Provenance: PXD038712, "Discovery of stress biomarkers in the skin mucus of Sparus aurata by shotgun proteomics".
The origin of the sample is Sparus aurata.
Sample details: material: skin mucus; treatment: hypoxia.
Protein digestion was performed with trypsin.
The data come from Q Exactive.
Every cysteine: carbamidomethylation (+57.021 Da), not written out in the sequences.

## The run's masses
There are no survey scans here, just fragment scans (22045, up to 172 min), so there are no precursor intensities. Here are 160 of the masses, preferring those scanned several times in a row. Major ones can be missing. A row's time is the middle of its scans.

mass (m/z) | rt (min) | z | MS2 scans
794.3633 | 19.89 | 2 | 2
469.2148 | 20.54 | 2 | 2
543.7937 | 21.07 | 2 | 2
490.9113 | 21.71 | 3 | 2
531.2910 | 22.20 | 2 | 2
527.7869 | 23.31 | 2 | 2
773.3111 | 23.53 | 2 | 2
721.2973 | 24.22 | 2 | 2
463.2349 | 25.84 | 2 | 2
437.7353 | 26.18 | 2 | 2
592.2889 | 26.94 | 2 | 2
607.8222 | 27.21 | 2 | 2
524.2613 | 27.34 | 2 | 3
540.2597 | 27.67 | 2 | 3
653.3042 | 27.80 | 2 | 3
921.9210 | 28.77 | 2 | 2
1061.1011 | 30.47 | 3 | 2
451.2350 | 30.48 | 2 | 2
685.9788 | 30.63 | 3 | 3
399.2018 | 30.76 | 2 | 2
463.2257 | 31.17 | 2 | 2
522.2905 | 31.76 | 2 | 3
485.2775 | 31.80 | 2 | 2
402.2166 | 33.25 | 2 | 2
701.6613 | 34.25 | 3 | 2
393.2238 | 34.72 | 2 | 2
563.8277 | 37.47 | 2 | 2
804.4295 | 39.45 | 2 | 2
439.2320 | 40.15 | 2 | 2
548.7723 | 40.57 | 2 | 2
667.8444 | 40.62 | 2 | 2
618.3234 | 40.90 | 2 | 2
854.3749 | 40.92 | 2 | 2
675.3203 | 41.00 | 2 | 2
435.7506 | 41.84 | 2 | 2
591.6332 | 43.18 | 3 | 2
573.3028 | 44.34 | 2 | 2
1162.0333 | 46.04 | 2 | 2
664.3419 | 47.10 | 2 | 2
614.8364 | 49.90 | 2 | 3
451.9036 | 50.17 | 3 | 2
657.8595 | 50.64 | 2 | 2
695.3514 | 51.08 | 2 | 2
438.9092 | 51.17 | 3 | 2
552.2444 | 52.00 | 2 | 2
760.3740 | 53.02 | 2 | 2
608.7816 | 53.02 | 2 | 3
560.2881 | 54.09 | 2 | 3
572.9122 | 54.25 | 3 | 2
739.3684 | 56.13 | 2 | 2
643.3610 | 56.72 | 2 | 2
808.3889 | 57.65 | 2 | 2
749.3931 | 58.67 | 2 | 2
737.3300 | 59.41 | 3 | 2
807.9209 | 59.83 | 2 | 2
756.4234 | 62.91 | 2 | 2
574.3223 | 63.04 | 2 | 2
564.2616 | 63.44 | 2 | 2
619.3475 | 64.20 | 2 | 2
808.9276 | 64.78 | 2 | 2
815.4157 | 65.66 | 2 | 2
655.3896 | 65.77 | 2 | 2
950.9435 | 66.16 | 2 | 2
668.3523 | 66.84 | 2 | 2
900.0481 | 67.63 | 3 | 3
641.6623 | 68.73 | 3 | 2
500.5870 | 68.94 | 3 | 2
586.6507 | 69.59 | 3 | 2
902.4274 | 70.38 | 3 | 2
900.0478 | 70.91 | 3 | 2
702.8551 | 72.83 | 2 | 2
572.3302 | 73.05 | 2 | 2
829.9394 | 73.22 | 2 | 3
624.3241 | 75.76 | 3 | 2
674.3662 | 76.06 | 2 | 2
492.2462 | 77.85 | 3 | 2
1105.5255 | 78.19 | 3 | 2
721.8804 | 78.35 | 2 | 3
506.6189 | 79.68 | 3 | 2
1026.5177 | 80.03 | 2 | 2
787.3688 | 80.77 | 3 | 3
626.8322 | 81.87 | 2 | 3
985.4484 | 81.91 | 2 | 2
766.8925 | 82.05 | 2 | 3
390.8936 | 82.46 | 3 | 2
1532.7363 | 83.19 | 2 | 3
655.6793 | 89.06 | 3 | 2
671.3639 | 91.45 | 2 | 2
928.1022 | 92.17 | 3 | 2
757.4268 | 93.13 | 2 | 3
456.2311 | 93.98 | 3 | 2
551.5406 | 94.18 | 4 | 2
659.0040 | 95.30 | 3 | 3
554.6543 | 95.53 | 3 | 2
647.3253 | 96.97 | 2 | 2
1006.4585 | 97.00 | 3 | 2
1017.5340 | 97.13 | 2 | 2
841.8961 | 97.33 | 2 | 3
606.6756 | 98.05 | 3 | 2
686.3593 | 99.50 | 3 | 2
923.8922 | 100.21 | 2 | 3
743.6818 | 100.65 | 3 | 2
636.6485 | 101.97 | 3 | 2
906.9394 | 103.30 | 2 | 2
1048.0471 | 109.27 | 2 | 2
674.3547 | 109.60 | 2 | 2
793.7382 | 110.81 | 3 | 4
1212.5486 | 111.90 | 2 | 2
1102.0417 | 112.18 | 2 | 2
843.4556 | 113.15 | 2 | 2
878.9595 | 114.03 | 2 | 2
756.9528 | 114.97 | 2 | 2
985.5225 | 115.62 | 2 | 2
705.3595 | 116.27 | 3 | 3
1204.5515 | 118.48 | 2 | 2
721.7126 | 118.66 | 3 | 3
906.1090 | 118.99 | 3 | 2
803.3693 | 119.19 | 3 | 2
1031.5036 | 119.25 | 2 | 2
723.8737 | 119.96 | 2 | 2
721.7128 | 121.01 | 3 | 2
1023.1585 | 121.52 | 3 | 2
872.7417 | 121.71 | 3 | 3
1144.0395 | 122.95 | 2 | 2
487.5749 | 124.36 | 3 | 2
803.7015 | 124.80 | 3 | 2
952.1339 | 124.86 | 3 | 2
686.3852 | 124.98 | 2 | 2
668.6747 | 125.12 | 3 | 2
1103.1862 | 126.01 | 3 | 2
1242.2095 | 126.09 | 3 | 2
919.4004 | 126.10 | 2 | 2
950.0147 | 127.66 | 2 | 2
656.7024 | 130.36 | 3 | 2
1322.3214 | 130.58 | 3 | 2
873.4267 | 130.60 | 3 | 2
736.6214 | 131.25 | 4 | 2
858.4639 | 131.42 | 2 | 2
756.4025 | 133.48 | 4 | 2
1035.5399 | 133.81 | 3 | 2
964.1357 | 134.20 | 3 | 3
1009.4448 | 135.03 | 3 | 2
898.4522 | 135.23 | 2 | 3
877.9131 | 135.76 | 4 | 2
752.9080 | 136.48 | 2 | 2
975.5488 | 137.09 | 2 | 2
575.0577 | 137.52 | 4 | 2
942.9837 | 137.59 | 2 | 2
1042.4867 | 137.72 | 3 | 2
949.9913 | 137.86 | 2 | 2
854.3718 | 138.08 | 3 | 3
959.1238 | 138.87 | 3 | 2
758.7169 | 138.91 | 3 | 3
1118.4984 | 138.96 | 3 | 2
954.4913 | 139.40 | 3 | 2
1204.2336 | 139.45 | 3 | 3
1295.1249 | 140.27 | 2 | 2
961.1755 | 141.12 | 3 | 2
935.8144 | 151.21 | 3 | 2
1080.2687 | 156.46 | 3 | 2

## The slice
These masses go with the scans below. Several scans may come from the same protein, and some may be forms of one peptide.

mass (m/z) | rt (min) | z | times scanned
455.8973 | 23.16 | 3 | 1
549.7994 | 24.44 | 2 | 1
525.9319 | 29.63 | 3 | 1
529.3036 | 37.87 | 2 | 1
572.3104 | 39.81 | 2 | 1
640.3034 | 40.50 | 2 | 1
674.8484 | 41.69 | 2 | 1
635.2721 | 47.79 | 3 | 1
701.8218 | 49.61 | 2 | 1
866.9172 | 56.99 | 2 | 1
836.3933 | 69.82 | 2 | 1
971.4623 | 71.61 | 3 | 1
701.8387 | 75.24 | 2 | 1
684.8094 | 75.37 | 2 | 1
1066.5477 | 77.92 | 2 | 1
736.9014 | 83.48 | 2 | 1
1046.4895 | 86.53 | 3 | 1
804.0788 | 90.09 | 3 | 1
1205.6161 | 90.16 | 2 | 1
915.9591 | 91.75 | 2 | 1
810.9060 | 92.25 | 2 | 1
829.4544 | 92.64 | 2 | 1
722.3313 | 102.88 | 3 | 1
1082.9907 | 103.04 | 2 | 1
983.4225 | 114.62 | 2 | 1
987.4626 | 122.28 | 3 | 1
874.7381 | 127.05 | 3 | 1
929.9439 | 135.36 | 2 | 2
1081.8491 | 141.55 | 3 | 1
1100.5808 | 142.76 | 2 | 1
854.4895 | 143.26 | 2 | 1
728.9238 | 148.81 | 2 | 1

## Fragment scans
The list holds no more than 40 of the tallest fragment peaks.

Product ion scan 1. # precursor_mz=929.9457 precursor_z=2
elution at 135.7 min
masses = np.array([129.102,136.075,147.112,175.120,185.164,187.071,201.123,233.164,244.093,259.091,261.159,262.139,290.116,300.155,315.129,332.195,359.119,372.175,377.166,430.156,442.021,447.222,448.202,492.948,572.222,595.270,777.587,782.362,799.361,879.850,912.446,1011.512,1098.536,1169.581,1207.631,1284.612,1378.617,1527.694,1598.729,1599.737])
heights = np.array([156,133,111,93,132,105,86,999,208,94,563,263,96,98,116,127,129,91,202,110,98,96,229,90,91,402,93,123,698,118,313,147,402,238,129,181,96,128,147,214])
Fragment annotation:
129.102 y1-H2O
147.112 y1
187.071 internal AD
233.164 a2
244.093 internal DQ
261.159 b2
262.139 y2
300.155 internal IAD
315.129 internal ADQ
332.195 b3
359.119 internal DQD
377.166 y3
430.156 internal ADQD
447.222 b4
448.202 y4
595.270 y5
799.361 y7
912.446 y8
1011.512 y9
1098.536 y10
1169.581 y11
1284.612 y12
1527.694 y14
1598.729 y15
1599.737 y15 isotope
Candidate sequences:
1) FIADQDASVIGFFADDK (prob. 99%)

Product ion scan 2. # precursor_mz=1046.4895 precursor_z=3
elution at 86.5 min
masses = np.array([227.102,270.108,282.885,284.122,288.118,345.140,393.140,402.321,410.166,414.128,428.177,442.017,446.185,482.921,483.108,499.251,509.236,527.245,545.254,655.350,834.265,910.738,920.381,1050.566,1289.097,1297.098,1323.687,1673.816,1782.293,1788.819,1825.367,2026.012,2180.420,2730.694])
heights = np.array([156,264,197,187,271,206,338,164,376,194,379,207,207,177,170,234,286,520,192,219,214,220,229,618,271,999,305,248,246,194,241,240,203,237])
Fragment annotation:
227.102 internal PE
270.108 internal GET-H2O
284.122 internal PEG
288.118 internal GET
345.140 b4
428.177 b5-H2O
446.185 b5
527.245 b6-H2O
545.254 b6
655.350 y6
1050.566 y10
1297.098 y24(2+)
1673.816 y16
Candidate sequences:
1) SAGETVPEGFTCIDSTYSGQPANLNHGSLK (prob. 60%)

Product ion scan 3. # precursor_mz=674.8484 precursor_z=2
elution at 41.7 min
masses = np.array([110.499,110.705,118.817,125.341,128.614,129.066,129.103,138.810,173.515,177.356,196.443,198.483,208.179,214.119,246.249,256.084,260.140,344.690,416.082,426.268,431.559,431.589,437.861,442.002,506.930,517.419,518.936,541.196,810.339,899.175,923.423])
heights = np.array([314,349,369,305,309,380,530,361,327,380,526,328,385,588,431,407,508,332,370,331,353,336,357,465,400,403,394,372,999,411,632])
Fragment annotation:
129.103 y1-H2O
214.119 b3
426.268 b5
810.339 y8
923.423 y9
Candidate sequences:
1) GGVVLISGTGSNCK (prob. 60%)

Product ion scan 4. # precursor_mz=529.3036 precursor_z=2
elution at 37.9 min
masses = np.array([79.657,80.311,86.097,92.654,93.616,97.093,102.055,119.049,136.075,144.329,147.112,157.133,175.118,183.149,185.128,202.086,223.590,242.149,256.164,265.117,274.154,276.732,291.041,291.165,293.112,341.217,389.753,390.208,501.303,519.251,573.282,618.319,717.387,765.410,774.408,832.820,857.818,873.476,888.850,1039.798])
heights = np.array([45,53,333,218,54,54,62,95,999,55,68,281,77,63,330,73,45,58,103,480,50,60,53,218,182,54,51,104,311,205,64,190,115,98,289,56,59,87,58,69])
Fragment annotation:
86.097 imm. L/I
102.055 imm. E
157.133 a2
175.118 y1
185.128 b2
256.164 internal VGV
341.217 b4
390.208 y3
519.251 y4
618.319 y5
717.387 y6
774.408 y7
873.476 y8
Candidate sequences:
1) LAVGVVEQSR (prob. 99%)

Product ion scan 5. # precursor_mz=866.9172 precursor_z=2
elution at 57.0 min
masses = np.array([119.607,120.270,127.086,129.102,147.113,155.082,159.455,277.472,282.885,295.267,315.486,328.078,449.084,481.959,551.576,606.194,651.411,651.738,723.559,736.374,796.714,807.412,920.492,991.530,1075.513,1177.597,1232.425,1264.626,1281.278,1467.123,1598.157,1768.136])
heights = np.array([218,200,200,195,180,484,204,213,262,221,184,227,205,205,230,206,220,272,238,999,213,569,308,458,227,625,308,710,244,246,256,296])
Fragment annotation:
127.086 a2
155.082 b2
736.374 y8
807.412 y9
920.492 y10
991.530 y11
1177.597 y13
1264.626 y14
Candidate sequences:
1) GPAGGESGEALAGTGGAFAR (prob. 90%)

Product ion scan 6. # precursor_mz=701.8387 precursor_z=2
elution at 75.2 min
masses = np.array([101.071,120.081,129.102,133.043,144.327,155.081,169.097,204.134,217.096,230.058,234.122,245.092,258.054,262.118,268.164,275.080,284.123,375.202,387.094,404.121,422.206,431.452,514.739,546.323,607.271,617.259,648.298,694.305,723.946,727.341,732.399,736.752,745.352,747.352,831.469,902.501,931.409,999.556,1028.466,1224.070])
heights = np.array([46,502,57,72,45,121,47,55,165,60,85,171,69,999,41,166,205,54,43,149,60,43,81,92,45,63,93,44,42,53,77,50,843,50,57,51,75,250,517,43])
Fragment annotation:
120.081 imm. F
129.102 y1-H2O
155.081 internal PG
204.134 y2
234.122 a2
245.092 b2-NH3
262.118 b2
268.164 internal LPG
284.123 internal PGE
375.202 b3
422.206 y4
514.739 y10(2+)
607.271 internal PGEPPE
648.298 y6
727.341 y7-H2O
745.352 y7
931.409 y9
1028.466 y10
Candidate sequences:
1) FNLPGEPPESMGK (prob. 99%)

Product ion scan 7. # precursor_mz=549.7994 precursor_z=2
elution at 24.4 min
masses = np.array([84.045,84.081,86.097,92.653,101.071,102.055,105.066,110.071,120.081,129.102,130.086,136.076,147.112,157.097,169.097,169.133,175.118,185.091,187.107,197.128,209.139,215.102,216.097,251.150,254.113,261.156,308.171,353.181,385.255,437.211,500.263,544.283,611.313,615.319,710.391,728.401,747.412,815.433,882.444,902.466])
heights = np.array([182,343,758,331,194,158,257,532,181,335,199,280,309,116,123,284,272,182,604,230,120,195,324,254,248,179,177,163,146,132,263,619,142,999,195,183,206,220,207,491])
Fragment annotation:
86.097 imm. L/I
157.097 internal PS-CO
169.133 a2
175.118 y1
185.091 internal PS
197.128 b2
216.097 internal AGS
353.181 b4-H2O
500.263 y11(2+)
544.283 y6
615.319 y7
710.391 y8-H2O
728.401 y8
815.433 y9
902.466 y10
Candidate sequences:
1) VPSSIAGSPGAR (prob. 99%)

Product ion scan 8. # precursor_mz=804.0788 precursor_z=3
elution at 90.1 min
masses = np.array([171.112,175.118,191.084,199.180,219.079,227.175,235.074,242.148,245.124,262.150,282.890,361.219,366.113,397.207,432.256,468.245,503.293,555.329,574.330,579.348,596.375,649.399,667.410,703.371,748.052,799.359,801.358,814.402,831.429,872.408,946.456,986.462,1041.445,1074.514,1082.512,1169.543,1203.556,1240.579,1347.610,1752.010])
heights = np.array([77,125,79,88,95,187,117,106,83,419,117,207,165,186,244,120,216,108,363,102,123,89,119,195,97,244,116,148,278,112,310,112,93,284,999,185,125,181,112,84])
Fragment annotation:
171.112 internal GL
175.118 y1
199.180 a2
227.175 b2
242.148 internal GLA
245.124 y2-NH3
262.150 y2
361.219 y3
397.207 internal PGLE
432.256 y4
503.293 y5
574.330 y6
579.348 b6-NH3
596.375 b6
649.399 b7-H2O
667.410 b7
703.371 y7
814.402 y8-NH3
831.429 y8
872.408 y17(2+)
946.456 y9
1074.514 y10
1203.556 y11
1347.610 y13
Candidate sequences:
1) LLAQGLAPGLEGSEQDQEAAAVSR (prob. 99%)
Probable co-eluting peptide: M(ox)SMASPSVGSMFMAR (2+), giving b2 235.074, b3 366.113, y7 799.359, y10 1082.512, y11 1169.543, y12 1240.579

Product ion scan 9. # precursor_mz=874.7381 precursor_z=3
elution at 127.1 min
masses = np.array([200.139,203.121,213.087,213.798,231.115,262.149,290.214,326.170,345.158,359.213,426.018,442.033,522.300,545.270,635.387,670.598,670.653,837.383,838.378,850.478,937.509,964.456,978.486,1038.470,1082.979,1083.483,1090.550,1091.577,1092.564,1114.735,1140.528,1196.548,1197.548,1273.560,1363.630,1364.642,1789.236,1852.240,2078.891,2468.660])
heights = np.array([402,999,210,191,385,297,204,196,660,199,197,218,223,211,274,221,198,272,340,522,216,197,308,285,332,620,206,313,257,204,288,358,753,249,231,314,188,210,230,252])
Fragment annotation:
203.121 a2
231.115 b2
262.149 y2
345.158 b3
522.300 y4
545.270 b5
635.387 y5
837.383 y15(2+)
850.478 y7
1082.979 y19(2+)
1083.483 y19(2+) isotope
1196.548 y21(2+)
Candidate sequences:
1) MVNISEQFGPTDMGNESQIFISR with a sodium ion in place of a proton (+21.982 Da) (unlocalised) (prob. 40%)

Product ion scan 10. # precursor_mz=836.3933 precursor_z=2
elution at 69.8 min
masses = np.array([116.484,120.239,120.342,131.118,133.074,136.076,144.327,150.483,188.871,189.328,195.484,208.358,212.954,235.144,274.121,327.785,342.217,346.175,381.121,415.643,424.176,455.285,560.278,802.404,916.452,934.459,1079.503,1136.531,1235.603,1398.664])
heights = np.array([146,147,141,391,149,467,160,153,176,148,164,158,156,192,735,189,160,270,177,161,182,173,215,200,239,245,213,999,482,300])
Fragment annotation:
136.076 imm. Y
274.121 b2
560.278 y4
802.404 y6
916.452 y7
1079.503 y8
1136.531 y9
1235.603 y10
1398.664 y11
Candidate sequences:
1) LCYVGYNIEQEQR (prob. 99%)

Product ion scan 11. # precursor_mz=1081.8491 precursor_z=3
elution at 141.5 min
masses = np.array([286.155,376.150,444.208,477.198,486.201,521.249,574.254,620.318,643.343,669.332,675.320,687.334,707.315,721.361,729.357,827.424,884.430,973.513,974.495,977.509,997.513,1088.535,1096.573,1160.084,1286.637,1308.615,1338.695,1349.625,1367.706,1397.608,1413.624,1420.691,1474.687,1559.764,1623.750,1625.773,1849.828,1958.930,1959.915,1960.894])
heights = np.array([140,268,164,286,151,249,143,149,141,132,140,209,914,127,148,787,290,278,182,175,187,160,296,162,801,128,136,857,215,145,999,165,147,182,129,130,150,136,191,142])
Fragment annotation:
486.201 internal PLCD
643.343 y5
669.332 b6
827.424 y7
884.430 b9
974.495 y8
997.513 b10
1088.535 y9
1096.573 b11
1286.637 y11
1349.625 b26(2+)
1474.687 y13
1959.915 y17
Candidate sequences:
1) HMSSILGSALVTSPLCDGMPTNFPSPEELR (prob. 90%)

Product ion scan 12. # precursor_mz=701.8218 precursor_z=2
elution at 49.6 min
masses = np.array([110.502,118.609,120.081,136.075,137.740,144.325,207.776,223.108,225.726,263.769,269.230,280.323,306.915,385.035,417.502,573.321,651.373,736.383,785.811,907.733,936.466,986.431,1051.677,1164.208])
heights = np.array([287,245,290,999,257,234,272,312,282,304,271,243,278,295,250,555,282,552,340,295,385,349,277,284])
Fragment annotation:
136.075 imm. Y
223.108 a2
573.321 y5
736.383 y6
936.466 y8
Candidate sequences:
1) YSSEAEYPDLTK (prob. 90%)

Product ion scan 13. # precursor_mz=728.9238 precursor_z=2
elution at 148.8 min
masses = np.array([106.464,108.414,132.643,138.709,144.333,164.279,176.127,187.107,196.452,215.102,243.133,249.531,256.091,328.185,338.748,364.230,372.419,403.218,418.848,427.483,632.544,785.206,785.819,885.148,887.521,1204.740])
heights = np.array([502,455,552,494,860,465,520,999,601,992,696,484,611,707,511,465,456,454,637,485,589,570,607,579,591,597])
Fragment annotation:
187.107 a2
215.102 b2
328.185 b3
887.521 y8
Candidate sequences:
1) DVLEIGALWSILK (prob. 90%)

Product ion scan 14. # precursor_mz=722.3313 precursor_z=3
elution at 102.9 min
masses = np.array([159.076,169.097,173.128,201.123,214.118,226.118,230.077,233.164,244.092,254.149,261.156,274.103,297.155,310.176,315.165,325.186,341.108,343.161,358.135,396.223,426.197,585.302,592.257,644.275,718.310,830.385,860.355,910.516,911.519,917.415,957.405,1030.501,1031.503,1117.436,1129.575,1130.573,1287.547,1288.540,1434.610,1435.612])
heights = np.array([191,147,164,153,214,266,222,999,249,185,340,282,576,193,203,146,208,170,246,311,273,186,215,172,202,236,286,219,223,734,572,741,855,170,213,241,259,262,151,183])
Fragment annotation:
233.164 a2
261.156 b2
343.161 internal DNI
358.135 internal QDN
592.257 y5
644.275 y11(2+)
860.355 y7
957.405 y8
1117.436 y9
1287.547 y11
1288.540 y11 isotope
1434.610 y12
1435.612 y12 isotope
Candidate sequences:
1) FIQDNIFGICPHMTDDNK (prob. 90%)

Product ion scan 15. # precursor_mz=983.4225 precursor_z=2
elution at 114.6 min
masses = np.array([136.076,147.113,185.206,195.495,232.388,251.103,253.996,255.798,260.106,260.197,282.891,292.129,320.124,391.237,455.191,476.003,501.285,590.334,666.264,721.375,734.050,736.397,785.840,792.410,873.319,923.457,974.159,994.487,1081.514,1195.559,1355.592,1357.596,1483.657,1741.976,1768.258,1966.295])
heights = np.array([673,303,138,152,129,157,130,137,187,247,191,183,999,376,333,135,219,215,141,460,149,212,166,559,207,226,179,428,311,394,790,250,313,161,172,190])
Fragment annotation:
136.076 imm. Y
147.113 y1
260.106 internal QM
260.197 y2
292.129 a3
320.124 b3
391.237 y3
501.285 y4-H2O
590.334 y5
721.375 y6
792.410 y7
923.457 y8
994.487 y9
1081.514 y10
1195.559 y11
1355.592 y12
1483.657 y13
Candidate sequences:
1) FGDYQCNSAMAMAQMLK (prob. 99%)

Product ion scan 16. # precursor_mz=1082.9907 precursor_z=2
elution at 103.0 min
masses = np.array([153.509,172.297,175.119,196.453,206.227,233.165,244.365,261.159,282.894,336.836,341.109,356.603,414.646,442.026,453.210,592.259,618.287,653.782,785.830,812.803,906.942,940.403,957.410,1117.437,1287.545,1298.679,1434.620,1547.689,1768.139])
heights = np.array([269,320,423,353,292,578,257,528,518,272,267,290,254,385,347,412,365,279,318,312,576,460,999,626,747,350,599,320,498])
The same neutral mass as scan 14, in a different charge state and at about the same time. The peaks in common include scan 14's b2, y5, y8, y9, y11 and y12.
Fragment annotation:
233.165 a2
261.159 b2
592.259 y5
618.287 b5
957.410 y8
1117.437 y9
1287.545 y11
1434.620 y12
1547.689 y13
Candidate sequences:
1) FIQDNIFGICPHMTDDNK (prob. 90%)

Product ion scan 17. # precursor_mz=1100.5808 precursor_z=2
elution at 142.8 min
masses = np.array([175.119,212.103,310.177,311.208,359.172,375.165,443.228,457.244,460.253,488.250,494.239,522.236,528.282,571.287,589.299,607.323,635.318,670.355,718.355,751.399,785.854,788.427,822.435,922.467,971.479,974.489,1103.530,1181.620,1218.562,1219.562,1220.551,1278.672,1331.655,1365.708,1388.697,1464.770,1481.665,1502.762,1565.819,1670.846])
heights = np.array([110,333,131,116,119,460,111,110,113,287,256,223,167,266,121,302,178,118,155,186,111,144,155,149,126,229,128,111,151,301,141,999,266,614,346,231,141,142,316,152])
Fragment annotation:
212.103 internal PN
310.177 y2
359.172 b3
375.165 internal PNY
457.244 y3
460.253 internal LQAF
488.250 internal PNYL
494.239 a4
522.236 b4
528.282 y4
589.299 internal PNYLT
607.323 a5
635.318 b5
718.355 b6-H2O
922.467 b8
971.479 y8
1181.620 y10
1278.672 y11
1365.708 y12
1464.770 y13
1565.819 y14
Candidate sequences:
1) FPNYLTVSPPISDLQAFYK (prob. 90%)

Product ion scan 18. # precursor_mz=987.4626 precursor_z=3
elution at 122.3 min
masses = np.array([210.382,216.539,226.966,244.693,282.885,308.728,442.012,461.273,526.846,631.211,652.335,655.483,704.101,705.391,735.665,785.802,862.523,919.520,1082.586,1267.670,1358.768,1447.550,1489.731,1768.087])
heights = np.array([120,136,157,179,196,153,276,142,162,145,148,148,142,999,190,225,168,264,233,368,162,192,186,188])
Fragment annotation:
461.273 y4
705.391 y6
919.520 y8
1082.586 y9
1267.670 y11
1447.550 b13
Candidate sequences:
1) FAVEDHDSTSDNEFVGQYTLPFNSLK (prob. 60%)

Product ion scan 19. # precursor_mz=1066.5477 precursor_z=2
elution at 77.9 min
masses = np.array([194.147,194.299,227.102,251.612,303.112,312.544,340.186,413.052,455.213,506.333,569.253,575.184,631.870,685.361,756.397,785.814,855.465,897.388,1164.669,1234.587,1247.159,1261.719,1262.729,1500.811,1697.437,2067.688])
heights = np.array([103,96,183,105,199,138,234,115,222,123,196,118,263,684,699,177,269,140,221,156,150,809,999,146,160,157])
Fragment annotation:
227.102 internal PE
303.112 b3
340.186 internal PEL
455.213 internal PELD
506.333 internal PPLVV
569.253 internal PELDN
685.361 y6
756.397 y7
855.465 y8
1164.669 y11
1261.719 y12
1262.729 y12 isotope
Candidate sequences:
1) AACPELDNPPLVVAPNQQAK (prob. 90%)

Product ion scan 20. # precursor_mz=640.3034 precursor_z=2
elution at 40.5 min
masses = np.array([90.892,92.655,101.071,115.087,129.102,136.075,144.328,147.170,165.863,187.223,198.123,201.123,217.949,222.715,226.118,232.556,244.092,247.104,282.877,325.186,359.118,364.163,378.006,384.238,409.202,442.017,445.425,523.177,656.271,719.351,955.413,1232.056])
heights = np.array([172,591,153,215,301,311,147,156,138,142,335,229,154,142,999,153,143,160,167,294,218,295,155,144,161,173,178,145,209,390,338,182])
Fragment annotation:
101.071 imm. Q
129.102 y1-H2O
136.075 imm. Y
198.123 a2
226.118 b2
325.186 b3
364.163 y3
656.271 y5
955.413 y8
Candidate sequences:
1) PQVIADYECGK (prob. 70%)

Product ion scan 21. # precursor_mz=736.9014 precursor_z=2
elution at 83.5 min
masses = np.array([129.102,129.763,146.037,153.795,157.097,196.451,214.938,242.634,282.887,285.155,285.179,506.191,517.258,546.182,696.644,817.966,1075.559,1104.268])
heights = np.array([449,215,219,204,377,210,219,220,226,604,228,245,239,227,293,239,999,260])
Fragment annotation:
129.102 a2
157.097 b2
285.155 b3
1075.559 y10
Candidate sequences:
1) GVQLPLTSLSQDSK (prob. 60%)

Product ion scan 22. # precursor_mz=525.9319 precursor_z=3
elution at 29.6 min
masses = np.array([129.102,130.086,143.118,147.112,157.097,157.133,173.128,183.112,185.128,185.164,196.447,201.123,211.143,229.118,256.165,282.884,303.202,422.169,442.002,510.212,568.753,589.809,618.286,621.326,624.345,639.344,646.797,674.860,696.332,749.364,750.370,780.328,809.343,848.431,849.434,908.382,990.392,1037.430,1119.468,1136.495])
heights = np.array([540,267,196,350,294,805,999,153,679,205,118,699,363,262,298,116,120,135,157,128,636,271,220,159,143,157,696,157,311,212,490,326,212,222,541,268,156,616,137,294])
Relative to scan 4, the neutral mass is about 518.18 Da heavier. The peaks in common include that scan's b2. Shifted by that mass: that scan's y3 to 908.382 (y7 here), y4 to 1037.430 (y8 here), y5 to 1136.495 (y9 here).
Fragment annotation:
129.102 y1-H2O
130.086 y1-NH3
147.112 y1
157.097 internal VG
157.133 a2
185.128 b2
201.123 internal VE-CO
229.118 internal VE
256.165 internal VGV
422.169 y3
510.212 y8-H2O(2+)
568.753 y9(2+)
618.286 y10(2+)
646.797 y11(2+)
696.332 y12(2+)
780.328 y6
908.382 y7
1037.430 y8
1119.468 y9-NH3
1136.495 y9
Candidate sequences:
1) LAVGVVEQSRDCDK (prob. 99%)

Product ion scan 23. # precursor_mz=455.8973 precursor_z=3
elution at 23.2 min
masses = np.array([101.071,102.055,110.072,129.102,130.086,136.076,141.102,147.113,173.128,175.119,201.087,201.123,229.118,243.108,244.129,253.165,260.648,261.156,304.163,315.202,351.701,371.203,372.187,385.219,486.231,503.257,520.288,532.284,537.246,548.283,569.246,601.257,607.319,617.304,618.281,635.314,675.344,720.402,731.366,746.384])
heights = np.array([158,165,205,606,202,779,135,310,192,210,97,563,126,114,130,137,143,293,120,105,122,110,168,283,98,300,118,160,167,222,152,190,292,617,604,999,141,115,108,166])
Fragment annotation:
101.071 imm. Q
129.102 y1-H2O
130.086 y1-NH3
136.076 imm. Y
147.113 y1
173.128 internal SL-CO
201.123 internal SL
229.118 internal LD
243.108 internal NQ
244.129 y2-NH3
253.165 b2-NH3
261.156 y2
371.203 y3-H2O
372.187 y3-NH3
385.219 b3
486.231 y4-NH3
503.257 y4
520.288 a4
548.283 b4
601.257 y5-NH3
607.319 a5
617.304 b5-H2O
618.281 y5
635.314 b5
731.366 y6
Candidate sequences:
1) LRDYSLDNQNK (prob. 99%)

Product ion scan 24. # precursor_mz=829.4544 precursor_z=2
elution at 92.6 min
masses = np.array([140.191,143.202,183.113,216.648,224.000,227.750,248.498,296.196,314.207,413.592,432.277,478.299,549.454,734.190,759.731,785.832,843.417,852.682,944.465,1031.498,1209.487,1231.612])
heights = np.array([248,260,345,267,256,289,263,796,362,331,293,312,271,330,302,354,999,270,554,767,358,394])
Fragment annotation:
183.113 b2-H2O
296.196 b3-H2O
314.207 b3
843.417 y7
944.465 y8
1031.498 y9
1231.612 y11
Candidate sequences:
1) VTLLSLSTPENNEIK (prob. 90%)

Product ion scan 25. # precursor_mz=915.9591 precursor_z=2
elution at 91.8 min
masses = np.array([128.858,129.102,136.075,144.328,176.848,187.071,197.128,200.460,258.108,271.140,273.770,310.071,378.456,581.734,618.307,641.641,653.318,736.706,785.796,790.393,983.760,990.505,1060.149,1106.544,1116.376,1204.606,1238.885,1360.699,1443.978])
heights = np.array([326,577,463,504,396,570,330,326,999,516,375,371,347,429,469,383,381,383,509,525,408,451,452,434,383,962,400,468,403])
Fragment annotation:
187.071 b2
258.108 b3
271.140 internal VNG
618.307 y6
790.393 y8
990.505 y10
1204.606 y12
1360.699 y14
Candidate sequences:
1) DAAVNGVVDSITAN(deam)GVAKE (prob. 80%)

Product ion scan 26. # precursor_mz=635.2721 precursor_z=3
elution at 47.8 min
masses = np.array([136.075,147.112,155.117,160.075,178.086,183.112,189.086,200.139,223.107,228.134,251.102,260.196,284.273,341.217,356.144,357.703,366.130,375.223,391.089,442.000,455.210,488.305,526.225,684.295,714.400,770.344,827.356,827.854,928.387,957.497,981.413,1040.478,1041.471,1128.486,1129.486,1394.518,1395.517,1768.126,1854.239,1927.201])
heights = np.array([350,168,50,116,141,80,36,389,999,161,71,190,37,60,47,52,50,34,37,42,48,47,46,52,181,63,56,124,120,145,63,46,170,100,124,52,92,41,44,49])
Fragment annotation:
136.075 imm. Y
147.112 y1
223.107 a2
251.102 b2
260.196 y2
366.130 b3
375.223 y3
391.089 internal CDD
827.356 y14(2+)
981.413 y8
1128.486 y9
1129.486 y9 isotope
Candidate sequences:
1) SYDATTHFETTCDDIK (prob. 90%)

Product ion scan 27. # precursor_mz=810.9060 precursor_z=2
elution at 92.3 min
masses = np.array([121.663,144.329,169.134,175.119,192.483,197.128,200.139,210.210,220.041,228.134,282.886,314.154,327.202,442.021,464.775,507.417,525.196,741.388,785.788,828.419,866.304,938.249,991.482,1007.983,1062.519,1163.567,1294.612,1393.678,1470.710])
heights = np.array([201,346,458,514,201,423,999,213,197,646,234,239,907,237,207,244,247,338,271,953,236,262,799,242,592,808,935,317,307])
Fragment annotation:
175.119 y1
200.139 a2
228.134 b2
327.202 b3
741.388 y7
828.419 y8
991.482 y9
1062.519 y10
1163.567 y11
1294.612 y12
1393.678 y13
Candidate sequences:
1) NLVMTAYSPLGSPDR (prob. 99%)

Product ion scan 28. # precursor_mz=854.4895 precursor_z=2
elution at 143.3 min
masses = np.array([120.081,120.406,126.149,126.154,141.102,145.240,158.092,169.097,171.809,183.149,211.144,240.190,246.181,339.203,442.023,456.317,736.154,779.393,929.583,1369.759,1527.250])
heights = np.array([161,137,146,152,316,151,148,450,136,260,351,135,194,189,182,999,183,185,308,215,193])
Fragment annotation:
120.081 imm. F
141.102 a2
169.097 b2
183.149 internal PI-CO
211.144 internal PI
246.181 y2
339.203 b4
456.317 y4
779.393 b8
929.583 y8
1369.759 y12
Candidate sequences:
1) APIGPDDIFNIVPIVK (prob. 90%)

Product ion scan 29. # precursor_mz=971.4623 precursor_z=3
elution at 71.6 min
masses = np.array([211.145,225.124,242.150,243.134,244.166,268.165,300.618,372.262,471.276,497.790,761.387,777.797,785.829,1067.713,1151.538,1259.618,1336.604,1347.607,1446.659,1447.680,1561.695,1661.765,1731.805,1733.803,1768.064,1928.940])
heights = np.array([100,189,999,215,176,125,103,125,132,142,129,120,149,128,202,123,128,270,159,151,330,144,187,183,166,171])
Fragment annotation:
225.124 b2-NH3
242.150 b2
243.134 internal IE
244.166 y2
268.165 internal PVA
372.262 y3
1347.607 y12
1446.659 y13
1561.695 y14
1731.805 y16
Candidate sequences:
1) LQIEEGAEDPVAVDVSEQQN(deam)GSEDKPK (prob. 80%)

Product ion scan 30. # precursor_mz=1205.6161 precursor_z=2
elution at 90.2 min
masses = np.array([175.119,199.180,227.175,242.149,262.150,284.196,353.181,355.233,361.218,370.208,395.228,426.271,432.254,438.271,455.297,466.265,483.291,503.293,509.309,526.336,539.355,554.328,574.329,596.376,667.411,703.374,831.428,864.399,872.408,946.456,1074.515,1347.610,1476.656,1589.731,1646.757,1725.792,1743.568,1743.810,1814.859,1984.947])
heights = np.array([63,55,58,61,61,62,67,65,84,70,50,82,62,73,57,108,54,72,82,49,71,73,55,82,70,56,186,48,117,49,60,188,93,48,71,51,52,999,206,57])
Same neutral mass as scan 8, in a different charge state and at about the same time. Shared peaks include that scan's y5, y6, y7, y8, y9, y10, y13 and y17(2+).
Fragment annotation:
175.119 y1
199.180 a2
227.175 b2
242.149 internal GLA
262.150 y2
361.218 y3
370.208 internal LAQG
426.271 b4
432.254 y4
455.297 a5
466.265 b5-NH3
483.291 b5
503.293 y5
574.329 y6
596.376 b6
667.411 b7
703.374 y7
831.428 y8
872.408 y17(2+)
946.456 y9
1074.515 y10
1347.610 y13
1476.656 y14
1589.731 y15
1646.757 y16
1725.792 y17-H2O
1743.810 y17
1814.859 y18
1984.947 y20
Candidate sequences:
1) LLAQGLAPGLEGSEQDQEAAAVSR (prob. 99%)

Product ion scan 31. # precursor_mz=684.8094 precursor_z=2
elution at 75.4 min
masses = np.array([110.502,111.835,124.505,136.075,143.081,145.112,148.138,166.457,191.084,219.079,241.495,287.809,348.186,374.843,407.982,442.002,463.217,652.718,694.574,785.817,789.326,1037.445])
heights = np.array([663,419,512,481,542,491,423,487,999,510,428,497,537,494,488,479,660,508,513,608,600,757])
Fragment annotation:
191.084 a2
219.079 b2
348.186 y4
463.217 y5
1037.445 y10
Candidate sequences:
1) SMINLMDTDGSGK (prob. 90%)

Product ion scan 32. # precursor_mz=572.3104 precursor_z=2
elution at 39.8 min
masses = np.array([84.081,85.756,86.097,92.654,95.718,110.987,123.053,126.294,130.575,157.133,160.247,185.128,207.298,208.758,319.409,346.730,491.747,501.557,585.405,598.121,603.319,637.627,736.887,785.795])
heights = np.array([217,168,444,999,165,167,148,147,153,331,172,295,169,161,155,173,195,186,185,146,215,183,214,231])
Fragment annotation: nothing assigned
Candidate sequences: unknown

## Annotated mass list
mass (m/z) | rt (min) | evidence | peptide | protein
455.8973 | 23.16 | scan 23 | LRDYSLDNQNK | si:ch211-166a6.5
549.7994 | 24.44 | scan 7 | VPSSIAGSPGAR | DENND4C
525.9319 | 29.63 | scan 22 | LAVGVVEQSRDCDK | Bryoporin-like (A0A671XS76)
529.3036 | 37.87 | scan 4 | LAVGVVEQSR | Bryoporin-like (A0A671XS76)
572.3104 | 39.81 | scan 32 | unknown | -
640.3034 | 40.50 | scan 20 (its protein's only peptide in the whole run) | PQVIADYECGK (uncertain) | EDF1, if the peptide is right (rests on one peptide)
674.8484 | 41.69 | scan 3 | GGVVLISGTGSNCK (uncertain) | NAGK, if the peptide is right
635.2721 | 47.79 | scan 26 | SYDATTHFETTCDDIK | GDI2
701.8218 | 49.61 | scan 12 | YSSEAEYPDLTK | CKB
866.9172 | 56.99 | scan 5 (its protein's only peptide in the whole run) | GPAGGESGEALAGTGGAFAR | WASH6P (rests on one peptide)
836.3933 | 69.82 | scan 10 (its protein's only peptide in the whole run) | LCYVGYNIEQEQR | Zgc:101810 (A0A671VKG1) (rests on one peptide)
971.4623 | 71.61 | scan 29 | LQIEEGAEDPVAVDVSEQQN(deam)GSEDKPK (uncertain) | EFHD2, if the peptide is right
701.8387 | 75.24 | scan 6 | FNLPGEPPESMGK | GDI2
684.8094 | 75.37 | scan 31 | SMINLMDTDGSGK | CAPN1
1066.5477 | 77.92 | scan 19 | AACPELDNPPLVVAPNQQAK | RARS1
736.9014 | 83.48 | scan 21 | GVQLPLTSLSQDSK (uncertain) | DENND4C, if the peptide is right
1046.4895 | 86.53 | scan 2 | SAGETVPEGFTCIDSTYSGQPANLNHGSLK (uncertain) | DENND4C, if the peptide is right
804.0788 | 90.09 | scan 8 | LLAQGLAPGLEGSEQDQEAAAVSR | si:ch211-166a6.5
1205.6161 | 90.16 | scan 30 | LLAQGLAPGLEGSEQDQEAAAVSR | si:ch211-166a6.5
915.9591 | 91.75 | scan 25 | DAAVNGVVDSITAN(deam)GVAKE (uncertain) | si:ch211-166a6.5, if the peptide is right
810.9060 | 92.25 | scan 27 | NLVMTAYSPLGSPDR | AKR1A1
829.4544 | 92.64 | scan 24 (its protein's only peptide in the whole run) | VTLLSLSTPENNEIK | ptprc (rests on one peptide)
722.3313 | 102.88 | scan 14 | FIQDNIFGICPHMTDDNK | PDIA3
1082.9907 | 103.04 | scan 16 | FIQDNIFGICPHMTDDNK | PDIA3
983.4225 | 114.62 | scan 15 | FGDYQCNSAMAMAQMLK | RARS1
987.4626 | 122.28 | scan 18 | FAVEDHDSTSDNEFVGQYTLPFNSLK (uncertain) | PLCD1, if the peptide is right
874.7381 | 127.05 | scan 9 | MVNISEQFGPTDMGNESQIFISR plus a sodium ion in place of a proton (+21.982 Da), site not determined (only a guess) | GDI2, if the peptide is right
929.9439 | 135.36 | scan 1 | FIADQDASVIGFFADDK | PDIA3
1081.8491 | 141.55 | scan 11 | HMSSILGSALVTSPLCDGMPTNFPSPEELR | PLCD1
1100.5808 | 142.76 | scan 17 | FPNYLTVSPPISDLQAFYK | RARS1
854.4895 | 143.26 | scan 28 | APIGPDDIFNIVPIVK | si:ch211-166a6.5
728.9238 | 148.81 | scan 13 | DVLEIGALWSILK | PSMD8

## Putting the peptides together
- Scans 1, 14 and 16: 2 peptides of Protein disulfide-isomerase (PDIA3, A0A671XUZ4). These scans cover residues 141-157 and 228-245 of its 504 residues.
- Scans 4 and 22: 2 peptides of Bryoporin-like (LOC115574957, A0A671XS76). These scans cover residues 108-121 of its 177 residues.
- Scans 6 and 26: 2 peptides of Rab GDP dissociation inhibitor (GDI2, A0A671WSN2). These scans cover residues 56-68 and 403-418 of its 446 residues. Scan 9 may belong here too.
- Scans 8, 23, 28 and 30: 3 peptides of Clustered mitochondria protein homolog (si:ch211-166a6.5, A0A671VX12). These scans cover residues 469-492 and 912-938 of its 1405 residues. Scan 25 may belong here too.
- Scans 15, 17 and 19: 3 peptides of Arginine--tRNA ligase, cytoplasmic (RARS1, A0A671U902). These scans cover residues 98-134 and 264-282 of its 668 residues.